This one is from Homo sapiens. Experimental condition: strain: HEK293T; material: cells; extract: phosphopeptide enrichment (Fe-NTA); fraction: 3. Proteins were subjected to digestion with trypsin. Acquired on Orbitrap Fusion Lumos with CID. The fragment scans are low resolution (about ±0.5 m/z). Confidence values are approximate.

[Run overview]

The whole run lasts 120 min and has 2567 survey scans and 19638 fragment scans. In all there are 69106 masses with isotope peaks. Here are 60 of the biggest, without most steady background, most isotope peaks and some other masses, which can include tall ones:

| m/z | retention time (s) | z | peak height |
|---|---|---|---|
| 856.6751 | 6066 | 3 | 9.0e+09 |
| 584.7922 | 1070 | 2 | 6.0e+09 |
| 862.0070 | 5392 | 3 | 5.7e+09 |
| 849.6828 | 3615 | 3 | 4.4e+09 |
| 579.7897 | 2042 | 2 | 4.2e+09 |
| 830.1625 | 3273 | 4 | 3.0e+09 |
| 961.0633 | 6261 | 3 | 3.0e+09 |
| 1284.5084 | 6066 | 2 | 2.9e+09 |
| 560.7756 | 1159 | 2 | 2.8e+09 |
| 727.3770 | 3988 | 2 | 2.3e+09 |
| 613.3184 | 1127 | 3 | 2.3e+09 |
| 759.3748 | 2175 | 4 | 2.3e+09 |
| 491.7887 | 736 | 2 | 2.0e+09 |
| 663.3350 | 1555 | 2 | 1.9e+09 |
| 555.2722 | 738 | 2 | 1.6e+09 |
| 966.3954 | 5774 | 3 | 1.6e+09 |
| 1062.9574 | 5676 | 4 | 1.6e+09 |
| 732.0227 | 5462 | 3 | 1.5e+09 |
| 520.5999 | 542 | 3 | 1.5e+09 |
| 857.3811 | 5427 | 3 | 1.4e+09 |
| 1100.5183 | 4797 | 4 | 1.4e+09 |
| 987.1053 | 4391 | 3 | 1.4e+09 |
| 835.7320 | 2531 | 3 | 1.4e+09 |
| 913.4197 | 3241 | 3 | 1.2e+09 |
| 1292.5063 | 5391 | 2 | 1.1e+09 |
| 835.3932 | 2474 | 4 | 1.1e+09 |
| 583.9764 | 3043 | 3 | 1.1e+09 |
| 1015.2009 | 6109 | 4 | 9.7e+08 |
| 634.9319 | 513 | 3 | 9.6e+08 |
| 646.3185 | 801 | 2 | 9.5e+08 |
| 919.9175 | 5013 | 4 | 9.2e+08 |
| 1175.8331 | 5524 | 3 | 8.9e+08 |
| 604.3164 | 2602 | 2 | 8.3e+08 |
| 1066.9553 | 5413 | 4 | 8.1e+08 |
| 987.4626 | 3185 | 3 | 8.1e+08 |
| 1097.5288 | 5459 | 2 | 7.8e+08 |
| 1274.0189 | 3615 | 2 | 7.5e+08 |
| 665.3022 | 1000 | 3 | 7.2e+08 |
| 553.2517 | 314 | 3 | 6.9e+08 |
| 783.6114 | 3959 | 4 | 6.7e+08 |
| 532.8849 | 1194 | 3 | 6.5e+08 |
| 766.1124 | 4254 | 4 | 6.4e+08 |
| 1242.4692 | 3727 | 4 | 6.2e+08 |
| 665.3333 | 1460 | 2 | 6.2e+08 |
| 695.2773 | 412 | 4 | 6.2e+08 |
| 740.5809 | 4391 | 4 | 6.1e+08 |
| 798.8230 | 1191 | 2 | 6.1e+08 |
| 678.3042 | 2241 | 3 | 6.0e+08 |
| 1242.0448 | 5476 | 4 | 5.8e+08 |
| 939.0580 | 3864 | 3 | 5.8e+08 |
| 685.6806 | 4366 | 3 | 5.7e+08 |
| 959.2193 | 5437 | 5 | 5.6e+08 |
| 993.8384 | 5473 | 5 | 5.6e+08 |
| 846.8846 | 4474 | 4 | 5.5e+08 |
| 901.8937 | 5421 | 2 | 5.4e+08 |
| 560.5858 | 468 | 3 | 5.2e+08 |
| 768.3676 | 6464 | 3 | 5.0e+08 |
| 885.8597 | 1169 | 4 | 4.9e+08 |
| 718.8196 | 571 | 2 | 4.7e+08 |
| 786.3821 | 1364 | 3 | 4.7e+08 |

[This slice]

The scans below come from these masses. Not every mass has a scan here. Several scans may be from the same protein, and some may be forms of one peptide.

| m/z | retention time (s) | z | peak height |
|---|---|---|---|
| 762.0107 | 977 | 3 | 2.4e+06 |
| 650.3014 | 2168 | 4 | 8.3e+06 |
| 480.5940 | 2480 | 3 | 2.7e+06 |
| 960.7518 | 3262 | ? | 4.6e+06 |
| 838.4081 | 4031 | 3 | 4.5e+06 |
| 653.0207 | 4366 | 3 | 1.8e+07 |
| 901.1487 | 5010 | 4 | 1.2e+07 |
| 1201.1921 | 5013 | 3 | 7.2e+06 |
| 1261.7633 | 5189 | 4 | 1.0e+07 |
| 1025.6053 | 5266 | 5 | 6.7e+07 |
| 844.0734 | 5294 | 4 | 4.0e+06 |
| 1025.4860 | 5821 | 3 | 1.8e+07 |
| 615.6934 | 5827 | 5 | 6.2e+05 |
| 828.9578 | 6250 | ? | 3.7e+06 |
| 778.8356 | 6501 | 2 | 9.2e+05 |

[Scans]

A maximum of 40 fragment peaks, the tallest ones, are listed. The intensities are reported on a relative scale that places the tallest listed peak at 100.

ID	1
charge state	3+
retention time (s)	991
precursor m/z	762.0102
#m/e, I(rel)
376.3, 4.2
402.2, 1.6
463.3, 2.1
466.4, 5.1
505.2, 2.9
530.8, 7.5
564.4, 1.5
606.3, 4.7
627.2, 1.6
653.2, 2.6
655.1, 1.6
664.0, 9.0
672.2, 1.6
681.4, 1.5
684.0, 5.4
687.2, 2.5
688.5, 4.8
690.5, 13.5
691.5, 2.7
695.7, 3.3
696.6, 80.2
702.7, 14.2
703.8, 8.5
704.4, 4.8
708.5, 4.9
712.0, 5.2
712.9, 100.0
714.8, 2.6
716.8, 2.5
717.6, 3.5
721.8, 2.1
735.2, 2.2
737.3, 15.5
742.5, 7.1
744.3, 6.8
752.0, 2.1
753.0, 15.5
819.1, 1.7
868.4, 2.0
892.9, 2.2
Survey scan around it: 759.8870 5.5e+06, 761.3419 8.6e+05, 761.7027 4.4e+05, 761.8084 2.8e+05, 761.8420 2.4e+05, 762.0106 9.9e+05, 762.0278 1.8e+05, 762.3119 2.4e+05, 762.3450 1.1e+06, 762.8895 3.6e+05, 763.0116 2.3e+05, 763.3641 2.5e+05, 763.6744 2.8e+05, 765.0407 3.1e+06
Proposed sequence: [TMT6plex]-GDS[Phospho]DS[Phospho]EEDEPTK[TMT6plex]K[TMT6plex]
Posterior probability: 0.90
Other candidates: none
Source protein: Proline-rich protein PRCC (PRCC, Q92733)
Peak labels:
376.3  y1
717.6  y8(2+)
892.9  y11-H3PO4(2+)
752.0  y9-H3PO4(2+)
402.2  b2

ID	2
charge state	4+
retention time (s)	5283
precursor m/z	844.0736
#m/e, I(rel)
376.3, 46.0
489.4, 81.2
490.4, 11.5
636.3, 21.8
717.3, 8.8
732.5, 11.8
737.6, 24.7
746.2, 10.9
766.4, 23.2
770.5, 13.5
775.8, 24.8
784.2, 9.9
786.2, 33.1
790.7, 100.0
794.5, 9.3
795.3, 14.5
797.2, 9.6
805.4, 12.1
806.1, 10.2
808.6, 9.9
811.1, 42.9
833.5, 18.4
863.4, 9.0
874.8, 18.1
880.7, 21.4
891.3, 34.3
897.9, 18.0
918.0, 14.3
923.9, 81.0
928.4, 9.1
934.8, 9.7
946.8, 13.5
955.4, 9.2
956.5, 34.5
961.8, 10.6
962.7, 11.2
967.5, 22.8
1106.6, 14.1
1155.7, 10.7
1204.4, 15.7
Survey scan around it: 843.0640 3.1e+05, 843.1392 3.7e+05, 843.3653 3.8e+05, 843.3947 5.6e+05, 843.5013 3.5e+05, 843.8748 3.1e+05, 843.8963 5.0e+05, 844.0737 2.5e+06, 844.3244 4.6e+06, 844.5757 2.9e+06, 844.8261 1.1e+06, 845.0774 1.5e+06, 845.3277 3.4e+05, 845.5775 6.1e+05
Proposed sequence: [TMT6plex]-NEEDS[Phospho]EGS[Phospho]S[Phospho]DEDEDEDGVSAATFLK[TMT6plex]
Posterior probability: 0.80
Other candidates: none
Source protein: Eukaryotic translation initiation factor 3 subunit C-like protein (EIF3CL, B5ME19) (or a close relative), if the peptide is right
Peak labels:
489.4  y2
376.3  y1
786.2  b5-H3PO4
737.6  y4
636.3  y3
833.5  b12-H3PO4(2+)
897.9  b13-H3PO4(2+)
1204.4  b18(2+)
946.8  b13(2+)
732.5  y12-H2O(2+)
490.4  y2+i
1155.7  b18-H3PO4(2+)
806.1  y13(2+)
808.6  y5
955.4  b14-H3PO4(2+)
928.4  y15(2+)
863.4  y14(2+)
717.3  b4

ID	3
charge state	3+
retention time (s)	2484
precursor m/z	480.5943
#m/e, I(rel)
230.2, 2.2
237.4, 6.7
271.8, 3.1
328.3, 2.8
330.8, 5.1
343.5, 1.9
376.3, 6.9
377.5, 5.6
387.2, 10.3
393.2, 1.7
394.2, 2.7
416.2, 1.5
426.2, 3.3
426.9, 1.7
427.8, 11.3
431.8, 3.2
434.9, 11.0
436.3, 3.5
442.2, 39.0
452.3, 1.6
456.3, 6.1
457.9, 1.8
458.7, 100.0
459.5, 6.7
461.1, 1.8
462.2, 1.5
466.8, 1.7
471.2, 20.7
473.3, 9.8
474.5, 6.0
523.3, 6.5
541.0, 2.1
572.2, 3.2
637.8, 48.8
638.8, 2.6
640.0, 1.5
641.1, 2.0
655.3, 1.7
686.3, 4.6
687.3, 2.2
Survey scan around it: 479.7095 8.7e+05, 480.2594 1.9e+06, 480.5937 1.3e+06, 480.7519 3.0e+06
Proposed sequence: [TMT6plex]-DQVNLS[Phospho]PK[TMT6plex] with an M+1 precursor
Posterior probability: 0.80
Other candidates: [TMT6plex]-T[Phospho]MLVNVAAGVR [0.15]
Source protein: Shugoshin 1 (SGO1, Q5FBB7), if the peptide is right
Peak labels under the best match:
434.9  b6-H3PO4(2+) or y6-H3PO4(2+)
473.3  y2 or b2
376.3  y1
686.3  b4
572.2  b3
271.8  y3-H3PO4(2+)
328.3  y4-H3PO4(2+)
687.3  b4+i

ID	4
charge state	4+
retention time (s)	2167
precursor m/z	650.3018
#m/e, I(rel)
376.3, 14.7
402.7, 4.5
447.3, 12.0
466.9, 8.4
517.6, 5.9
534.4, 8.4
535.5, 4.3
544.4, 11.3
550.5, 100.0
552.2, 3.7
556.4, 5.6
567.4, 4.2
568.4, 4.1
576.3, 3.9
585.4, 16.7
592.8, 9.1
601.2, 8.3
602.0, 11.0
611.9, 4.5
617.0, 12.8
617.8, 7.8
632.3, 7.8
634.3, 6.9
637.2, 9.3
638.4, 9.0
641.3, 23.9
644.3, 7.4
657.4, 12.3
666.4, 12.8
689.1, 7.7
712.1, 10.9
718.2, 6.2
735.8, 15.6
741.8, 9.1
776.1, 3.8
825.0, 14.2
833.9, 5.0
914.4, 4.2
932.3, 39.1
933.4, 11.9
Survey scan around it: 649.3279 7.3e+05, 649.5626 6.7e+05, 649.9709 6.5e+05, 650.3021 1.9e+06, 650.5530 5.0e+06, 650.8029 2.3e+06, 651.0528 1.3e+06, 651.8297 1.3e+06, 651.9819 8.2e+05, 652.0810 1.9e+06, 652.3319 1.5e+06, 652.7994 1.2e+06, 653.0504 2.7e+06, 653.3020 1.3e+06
Proposed sequence: [TMT6plex]-SLSDN[Deamidated]GQPGTPDPADS[Phospho]GGTSAK[TMT6plex]
Posterior probability: 0.65
Other candidates: none
Source protein: Small subunit processome component 20 homolog (UTP20, O75691), if the peptide is right
Peak labels:
932.3  b7
376.3  y1
825.0  y15-H2O(2+)
657.4  y12-H3PO4(2+)
447.3  y2
933.4  b7+i
534.4  y3
632.3  b4
833.9  y15(2+)
914.4  b7-H2O

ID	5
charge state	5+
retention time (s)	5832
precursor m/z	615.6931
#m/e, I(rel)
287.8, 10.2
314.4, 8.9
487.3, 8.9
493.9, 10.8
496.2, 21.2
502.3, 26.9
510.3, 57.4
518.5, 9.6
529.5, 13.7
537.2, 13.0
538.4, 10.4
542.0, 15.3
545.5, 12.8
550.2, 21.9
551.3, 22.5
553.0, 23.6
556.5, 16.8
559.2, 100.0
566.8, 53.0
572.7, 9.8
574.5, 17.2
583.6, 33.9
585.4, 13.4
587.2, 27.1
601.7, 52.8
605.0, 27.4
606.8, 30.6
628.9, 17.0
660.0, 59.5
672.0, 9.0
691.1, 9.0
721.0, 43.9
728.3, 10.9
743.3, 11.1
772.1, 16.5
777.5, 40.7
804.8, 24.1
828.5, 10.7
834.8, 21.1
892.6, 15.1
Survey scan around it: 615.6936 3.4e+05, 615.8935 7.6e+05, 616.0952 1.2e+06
Proposed sequence: [TMT6plex]-IEDS[Phospho]EPHIPLIDDTDAEDDAPTK[TMT6plex]
Posterior probability: 0.90
Other candidates: none
Source protein: Plasma membrane calcium-transporting ATPase 1 (ATP2B1, P20020)
Peak labels:
559.2  a3 or b7(2+)
510.3  b7-H3PO4(2+)
566.8  b8-H3PO4(2+)
721.0  b10(2+)
777.5  b11(2+)
574.5  y3
556.5  y3-H2O
892.6  b13(2+)
743.3  y5-NH3
728.3  b11-H3PO4(2+)
287.8  y3(2+)
672.0  b10-H3PO4(2+)

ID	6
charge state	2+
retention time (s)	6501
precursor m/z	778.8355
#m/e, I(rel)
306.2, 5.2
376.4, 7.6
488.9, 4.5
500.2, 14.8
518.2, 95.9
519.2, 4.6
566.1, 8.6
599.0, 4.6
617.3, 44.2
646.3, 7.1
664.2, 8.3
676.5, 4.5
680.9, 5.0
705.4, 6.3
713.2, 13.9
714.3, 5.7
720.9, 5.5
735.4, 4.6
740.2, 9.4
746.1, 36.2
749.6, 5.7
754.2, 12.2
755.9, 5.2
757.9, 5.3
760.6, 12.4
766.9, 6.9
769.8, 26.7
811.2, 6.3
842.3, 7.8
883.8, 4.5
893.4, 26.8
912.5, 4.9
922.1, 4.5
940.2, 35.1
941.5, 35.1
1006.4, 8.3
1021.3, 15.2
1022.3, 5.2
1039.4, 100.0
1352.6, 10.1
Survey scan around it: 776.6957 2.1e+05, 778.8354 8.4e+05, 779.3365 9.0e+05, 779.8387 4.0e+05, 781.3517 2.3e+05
Proposed sequence: [Acetyl]-MAT[Phospho]AAY[Phospho]EQLK[TMT6plex]
Posterior probability: 0.55
Other candidates: none
Source protein: Phosphatidylinositol-3-phosphatase SAC1 (SACM1L, Q9NTJ5), if the peptide is right
Peak labels:
617.3  y3
746.1  y4
940.2  b7
769.8  precursor-H2O(2+)
713.2  b6-H3PO4
566.1  y7(2+)
842.3  b7-H3PO4
376.4  y1
811.2  b6
714.3  b6-H3PO4+i
922.1  b7-H2O

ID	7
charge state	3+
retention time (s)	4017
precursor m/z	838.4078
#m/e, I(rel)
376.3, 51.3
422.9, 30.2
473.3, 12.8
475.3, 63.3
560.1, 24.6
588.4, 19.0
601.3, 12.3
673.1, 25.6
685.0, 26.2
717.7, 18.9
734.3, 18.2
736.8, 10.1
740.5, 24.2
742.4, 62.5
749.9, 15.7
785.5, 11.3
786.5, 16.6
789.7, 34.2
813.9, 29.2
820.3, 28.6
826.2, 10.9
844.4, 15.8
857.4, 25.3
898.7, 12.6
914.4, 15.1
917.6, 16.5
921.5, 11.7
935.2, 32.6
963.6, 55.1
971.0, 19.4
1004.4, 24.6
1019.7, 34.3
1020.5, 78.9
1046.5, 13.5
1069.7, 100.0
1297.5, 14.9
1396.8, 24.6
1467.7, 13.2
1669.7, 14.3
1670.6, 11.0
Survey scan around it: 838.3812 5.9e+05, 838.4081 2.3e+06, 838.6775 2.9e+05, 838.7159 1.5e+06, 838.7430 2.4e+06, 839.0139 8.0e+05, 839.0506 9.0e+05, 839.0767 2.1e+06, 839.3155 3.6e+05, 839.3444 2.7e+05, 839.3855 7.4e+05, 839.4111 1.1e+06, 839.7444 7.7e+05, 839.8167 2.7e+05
Proposed sequence: [TMT6plex]-NGTS[Phospho]GSDSPGQAVEAEEIVK[TMT6plex]
Posterior probability: 0.35
Other candidates: [TMT6plex]-NGTSGSDS[Phospho]PGQAVEAEEIVK[TMT6plex] [0.30]; [TMT6plex]-NGT[Phospho]SGSDSPGQAVEAEEIVK[TMT6plex] [0.20]; [TMT6plex]-NGTSGS[Phospho]DSPGQAVEAEEIVK[TMT6plex] [0.10]
Source protein: CTD small phosphatase-like protein 2 (CTDSPL2, Q05D32)
Peak labels under the best match:
1069.7  b19(2+)
475.3  y2
963.6  b17(2+)
376.3  y1
1019.7  b18(2+)
789.7  b14-H2O(2+)
685.0  b12(2+)
673.1  y10(2+)
971.0  b18-H3PO4(2+)
588.4  y3
717.7  y4
734.3  b13(2+)
917.6  y6
749.9  y12(2+) or b14-H3PO4(2+)
1297.5  b11
1046.5  y7
1467.7  b13
898.7  b16(2+)
785.5  b15-H3PO4(2+)

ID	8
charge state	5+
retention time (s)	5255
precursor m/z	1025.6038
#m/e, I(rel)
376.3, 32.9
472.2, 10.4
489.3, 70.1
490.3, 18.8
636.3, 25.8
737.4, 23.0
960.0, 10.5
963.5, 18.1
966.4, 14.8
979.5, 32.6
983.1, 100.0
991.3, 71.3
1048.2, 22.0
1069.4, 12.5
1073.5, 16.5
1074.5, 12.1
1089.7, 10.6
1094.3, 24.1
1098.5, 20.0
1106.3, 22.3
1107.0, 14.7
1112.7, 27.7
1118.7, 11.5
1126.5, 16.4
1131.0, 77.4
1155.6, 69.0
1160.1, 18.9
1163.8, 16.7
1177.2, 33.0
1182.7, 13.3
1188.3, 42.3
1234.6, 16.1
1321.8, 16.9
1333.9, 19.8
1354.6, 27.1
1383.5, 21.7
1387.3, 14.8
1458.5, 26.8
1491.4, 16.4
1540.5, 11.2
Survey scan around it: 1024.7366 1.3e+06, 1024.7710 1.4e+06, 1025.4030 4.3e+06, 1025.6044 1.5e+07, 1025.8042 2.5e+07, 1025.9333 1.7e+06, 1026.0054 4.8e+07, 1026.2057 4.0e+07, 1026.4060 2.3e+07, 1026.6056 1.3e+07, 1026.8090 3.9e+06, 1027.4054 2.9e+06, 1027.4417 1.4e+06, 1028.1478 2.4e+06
Proposed sequence: [TMT6plex]-QNPEQS[Phospho]ADEDAEK[TMT6plex]NEEDS[Phospho]EGS[Phospho]S[Phospho]DEDEDEDGVSAATFLK[TMT6plex]
Posterior probability: 0.20
Other candidates: [TMT6plex]-QNPEQS[Phospho]ADEDAEK[TMT6plex]NEEDSEGS[Phospho]S[Phospho]DEDEDEDGVS[Phospho]AATFLK[TMT6plex] [0.15]; [TMT6plex]-QNPEQS[Phospho]ADEDAEK[TMT6plex]NEEDS[Phospho]EGSS[Phospho]DEDEDEDGVS[Phospho]AATFLK[TMT6plex] [0.15]; [TMT6plex]-QNPEQS[Phospho]ADEDAEK[TMT6plex]NEEDS[Phospho]EGS[Phospho]SDEDEDEDGVS[Phospho]AATFLK[TMT6plex] [0.15]
Source protein: Eukaryotic translation initiation factor 3 subunit C-like protein (EIF3CL, B5ME19) (or a close relative), if the peptide is right
Peak labels under the best match:
991.3  b13(2+)
489.3  y2
1177.2  b16(2+)
376.3  y1
1112.7  b15(2+)
636.3  y3
737.4  y4
1048.2  b14(2+)
1333.9  b19-H3PO4(2+)
490.3  y2+i
1234.6  b17(2+) or y28(3+)
966.4  b7-H3PO4 or y7
472.2  b2

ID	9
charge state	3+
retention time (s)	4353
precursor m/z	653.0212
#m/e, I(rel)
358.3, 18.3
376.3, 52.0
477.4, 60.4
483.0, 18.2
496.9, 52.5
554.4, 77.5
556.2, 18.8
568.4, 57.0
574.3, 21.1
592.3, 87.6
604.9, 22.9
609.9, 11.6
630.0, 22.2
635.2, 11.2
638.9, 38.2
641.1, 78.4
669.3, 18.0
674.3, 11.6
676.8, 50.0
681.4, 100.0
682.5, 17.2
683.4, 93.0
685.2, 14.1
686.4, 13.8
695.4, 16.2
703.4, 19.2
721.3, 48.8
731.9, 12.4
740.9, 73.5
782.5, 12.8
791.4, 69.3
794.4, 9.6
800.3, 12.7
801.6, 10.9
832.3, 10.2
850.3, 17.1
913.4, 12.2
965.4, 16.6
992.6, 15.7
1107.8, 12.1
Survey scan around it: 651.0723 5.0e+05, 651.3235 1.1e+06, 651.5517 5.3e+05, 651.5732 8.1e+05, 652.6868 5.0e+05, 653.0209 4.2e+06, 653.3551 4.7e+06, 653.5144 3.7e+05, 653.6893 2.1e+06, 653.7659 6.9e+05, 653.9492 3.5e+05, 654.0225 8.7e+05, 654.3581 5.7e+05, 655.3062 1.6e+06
Proposed sequence: [TMT6plex]-QPLLLS[Dehydrated]EDEEDTK[TMT6plex]
Posterior probability: 0.80
Other candidates: [TMT6plex]-QPLLLSE[Dehydrated]DEEDTK[TMT6plex] [0.10]
Source protein: Eukaryotic translation initiation factor 3 subunit C-like protein (EIF3CL, B5ME19) (or a close relative)
Peak labels under the best match:
681.4  b4
683.4  b10(2+)
592.3  y3
554.4  b8(2+)
740.9  b11(2+)
791.4  b12(2+)
477.4  y2
568.4  b3
496.9  b7(2+)
376.3  y1
721.3  y4
638.9  y9(2+)
630.0  y9-H2O(2+)
574.3  y3-H2O
703.4  y4-H2O
358.3  b1 or y1-H2O
682.5  b4+i
850.3  y5
965.4  y6
695.4  y10(2+)
992.6  b7
782.5  b12-H2O(2+)
800.3  y12(2+)
731.9  b11-H2O(2+)
1107.8  b8
609.9  b9-H2O(2+)
674.3  b10-H2O(2+)
794.4  b5

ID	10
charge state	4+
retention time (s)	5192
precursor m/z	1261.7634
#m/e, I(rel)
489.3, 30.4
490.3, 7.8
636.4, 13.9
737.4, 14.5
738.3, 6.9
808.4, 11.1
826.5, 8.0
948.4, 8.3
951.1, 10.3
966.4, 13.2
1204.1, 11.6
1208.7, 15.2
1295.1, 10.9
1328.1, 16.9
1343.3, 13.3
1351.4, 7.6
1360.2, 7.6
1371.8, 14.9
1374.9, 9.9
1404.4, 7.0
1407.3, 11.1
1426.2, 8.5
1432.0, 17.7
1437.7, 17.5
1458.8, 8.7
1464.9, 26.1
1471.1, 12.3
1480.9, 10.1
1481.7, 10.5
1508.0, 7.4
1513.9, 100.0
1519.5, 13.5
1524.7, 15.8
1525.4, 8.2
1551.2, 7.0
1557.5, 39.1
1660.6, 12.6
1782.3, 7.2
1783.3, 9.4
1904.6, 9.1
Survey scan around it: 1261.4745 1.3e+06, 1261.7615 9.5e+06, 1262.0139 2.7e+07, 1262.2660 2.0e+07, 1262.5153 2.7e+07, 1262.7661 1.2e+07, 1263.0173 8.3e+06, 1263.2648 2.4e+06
Proposed sequence: [TMT6plex]-QNPEQSADEDAEK[TMT6plex]NEEDS[Phospho]EGS[Phospho]S[Phospho]DEDEDEDGVSAATFLK[TMT6plex]
Posterior probability: 0.25
Other candidates: [TMT6plex]-QNPEQS[Phospho]ADEDAEK[TMT6plex]NEEDS[Phospho]EGSS[Phospho]DEDEDEDGVSAATFLK[TMT6plex] [0.10]; [TMT6plex]-QNPEQS[Phospho]ADEDAEK[TMT6plex]NEEDS[Phospho]EGS[Phospho]SDEDEDEDGVSAATFLK[TMT6plex] [0.10]; [TMT6plex]-QNPEQS[Phospho]ADEDAEK[TMT6plex]NEEDSEGS[Phospho]S[Phospho]DEDEDEDGVSAATFLK[TMT6plex] [0.10]
Source protein: Eukaryotic translation initiation factor 3 subunit C-like protein (EIF3CL, B5ME19) (or a close relative), if the peptide is right
Peak labels under the best match:
489.3  y2
737.4  y4
636.4  y3
1343.3  b10
966.4  y7
1660.6  b24(2+)
808.4  y5
1481.7  y12
951.1  b13(2+)
1904.6  b28(2+)
948.4  y7-H2O
826.5  b5
490.3  y2+i
1782.3  b26(2+)
738.3  y4+i

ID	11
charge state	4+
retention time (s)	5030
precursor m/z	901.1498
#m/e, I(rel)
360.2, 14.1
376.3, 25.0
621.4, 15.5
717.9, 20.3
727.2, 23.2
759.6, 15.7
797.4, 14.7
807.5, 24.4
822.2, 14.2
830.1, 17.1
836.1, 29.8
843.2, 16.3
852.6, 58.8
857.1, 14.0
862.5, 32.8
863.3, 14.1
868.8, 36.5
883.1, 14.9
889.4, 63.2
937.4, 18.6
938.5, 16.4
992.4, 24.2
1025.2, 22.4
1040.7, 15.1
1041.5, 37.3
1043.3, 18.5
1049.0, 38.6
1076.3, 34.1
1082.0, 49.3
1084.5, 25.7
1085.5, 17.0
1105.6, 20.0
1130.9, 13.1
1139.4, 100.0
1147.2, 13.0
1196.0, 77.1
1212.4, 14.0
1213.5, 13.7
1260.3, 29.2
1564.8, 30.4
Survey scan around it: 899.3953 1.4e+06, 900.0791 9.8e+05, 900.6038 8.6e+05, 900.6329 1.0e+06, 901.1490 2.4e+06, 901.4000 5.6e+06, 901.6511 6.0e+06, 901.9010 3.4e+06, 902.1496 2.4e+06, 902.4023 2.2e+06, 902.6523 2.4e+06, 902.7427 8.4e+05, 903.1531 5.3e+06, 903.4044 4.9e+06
Proposed sequence: [TMT6plex]-AEPEAGEEQAGDDRDS[Phospho]GGPVLQFDYEAVANR
Posterior probability: 0.90
Other candidates: none
Source protein: Ribosomal RNA processing protein 1 homolog A (RRP1, P56182)
Peak labels:
1139.4  b20(2+)
1196.0  b21(2+)
1084.5  y9
727.2  b5
937.4  y8
1085.5  y9+i
843.2  b14(2+)
621.4  b10(2+)
1040.7  b19-H3PO4(2+) or b18(2+)
822.2  y7
360.2  y3
1212.4  y10

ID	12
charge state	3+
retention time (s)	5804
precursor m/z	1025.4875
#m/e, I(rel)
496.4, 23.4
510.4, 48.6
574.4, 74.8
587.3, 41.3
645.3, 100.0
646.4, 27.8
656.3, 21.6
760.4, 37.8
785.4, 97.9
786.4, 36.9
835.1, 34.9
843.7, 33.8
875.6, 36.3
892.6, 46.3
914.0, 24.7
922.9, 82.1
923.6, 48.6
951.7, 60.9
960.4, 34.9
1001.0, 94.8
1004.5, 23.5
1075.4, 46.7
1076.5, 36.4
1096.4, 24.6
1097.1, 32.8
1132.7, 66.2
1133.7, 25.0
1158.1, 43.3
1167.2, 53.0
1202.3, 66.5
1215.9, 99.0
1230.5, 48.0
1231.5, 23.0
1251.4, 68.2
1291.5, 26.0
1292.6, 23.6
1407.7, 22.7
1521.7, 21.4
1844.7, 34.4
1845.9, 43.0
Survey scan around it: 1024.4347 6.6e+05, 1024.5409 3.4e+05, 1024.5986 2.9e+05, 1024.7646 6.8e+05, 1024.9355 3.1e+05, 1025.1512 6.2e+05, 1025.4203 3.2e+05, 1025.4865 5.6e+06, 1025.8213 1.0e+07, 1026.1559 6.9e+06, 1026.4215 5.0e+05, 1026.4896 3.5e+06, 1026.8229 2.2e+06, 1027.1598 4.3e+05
Proposed sequence: [TMT6plex]-IEDS[Phospho]EPHIPLIDDTDAEDDAPTK[TMT6plex]
Posterior probability: 0.99
Other candidates: none
Source protein: Plasma membrane calcium-transporting ATPase 1 (ATP2B1, P20020)
Peak labels:
645.3  y4
1215.9  b19(2+)
785.4  b5-H3PO4
1001.0  b15(2+)
922.9  y15(2+)
574.4  y3
1251.4  b20(2+)
1202.3  b20-H3PO4(2+)
1132.7  b8-H3PO4
951.7  b15-H3PO4(2+)
510.4  b7-H3PO4(2+)
1230.5  b8
1075.4  y8
892.6  b13(2+)
1158.1  b18(2+)
1845.9  y15+i
587.3  b3
760.4  y5
786.4  b5-H3PO4+i
1076.5  y8+i
875.6  y6
835.1  b12(2+)
1844.7  y15
843.7  b13-H3PO4(2+)
646.4  y4+i
1291.5  y10
1133.7  b8-H3PO4+i
914.0  y15-H2O(2+)
1096.4  y18(2+)
1292.6  y10+i
1004.5  y7
1231.5  b8+i
656.3  b4-H3PO4
1521.7  y12

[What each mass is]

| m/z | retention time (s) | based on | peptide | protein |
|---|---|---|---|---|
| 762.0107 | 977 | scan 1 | [TMT6plex]-GDS[Phospho]DS[Phospho]EEDEPTK[TMT6plex]K[TMT6plex] | PRCC |
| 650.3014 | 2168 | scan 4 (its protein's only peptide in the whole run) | [TMT6plex]-SLSDN[Deamidated]GQPGTPDPADS[Phospho]GGTSAK[TMT6plex] (uncertain) | UTP20, if the peptide is right (rests on one peptide) |
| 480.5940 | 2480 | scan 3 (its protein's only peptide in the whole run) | [TMT6plex]-DQVNLS[Phospho]PK[TMT6plex] with an M+1 precursor (uncertain) | SGO1, if the peptide is right (rests on one peptide) |
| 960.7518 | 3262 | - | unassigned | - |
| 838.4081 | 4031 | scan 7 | [TMT6plex]-NGTS[Phospho]GSDSPGQAVEAEEIVK[TMT6plex] (site uncertain) | CTDSPL2 |
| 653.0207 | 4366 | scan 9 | [TMT6plex]-QPLLLS[Dehydrated]EDEEDTK[TMT6plex] (site uncertain) | EIF3CL (or a close relative) |
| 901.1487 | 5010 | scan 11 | [TMT6plex]-AEPEAGEEQAGDDRDS[Phospho]GGPVLQFDYEAVANR | RRP1 |
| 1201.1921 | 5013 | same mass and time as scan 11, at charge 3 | [TMT6plex]-AEPEAGEEQAGDDRDS[Phospho]GGPVLQFDYEAVANR | RRP1 |
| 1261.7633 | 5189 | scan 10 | [TMT6plex]-QNPEQSADEDAEK[TMT6plex]NEEDS[Phospho]EGS[Phospho]S[Phospho]DEDEDEDGVSAATFLK[TMT6plex] (only a guess) | EIF3CL (or a close relative), if the peptide is right |
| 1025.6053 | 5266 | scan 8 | [TMT6plex]-QNPEQS[Phospho]ADEDAEK[TMT6plex]NEEDS[Phospho]EGS[Phospho]S[Phospho]DEDEDEDGVSAATFLK[TMT6plex] (only a guess) | EIF3CL (or a close relative), if the peptide is right |
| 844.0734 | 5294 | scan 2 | [TMT6plex]-NEEDS[Phospho]EGS[Phospho]S[Phospho]DEDEDEDGVSAATFLK[TMT6plex] (uncertain) | EIF3CL (or a close relative), if the peptide is right |
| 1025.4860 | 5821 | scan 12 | [TMT6plex]-IEDS[Phospho]EPHIPLIDDTDAEDDAPTK[TMT6plex] | ATP2B1 |
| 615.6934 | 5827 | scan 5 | [TMT6plex]-IEDS[Phospho]EPHIPLIDDTDAEDDAPTK[TMT6plex] | ATP2B1 |
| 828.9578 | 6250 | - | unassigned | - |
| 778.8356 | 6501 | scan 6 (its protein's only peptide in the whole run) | [Acetyl]-MAT[Phospho]AAY[Phospho]EQLK[TMT6plex] (uncertain) | SACM1L, if the peptide is right (rests on one peptide) |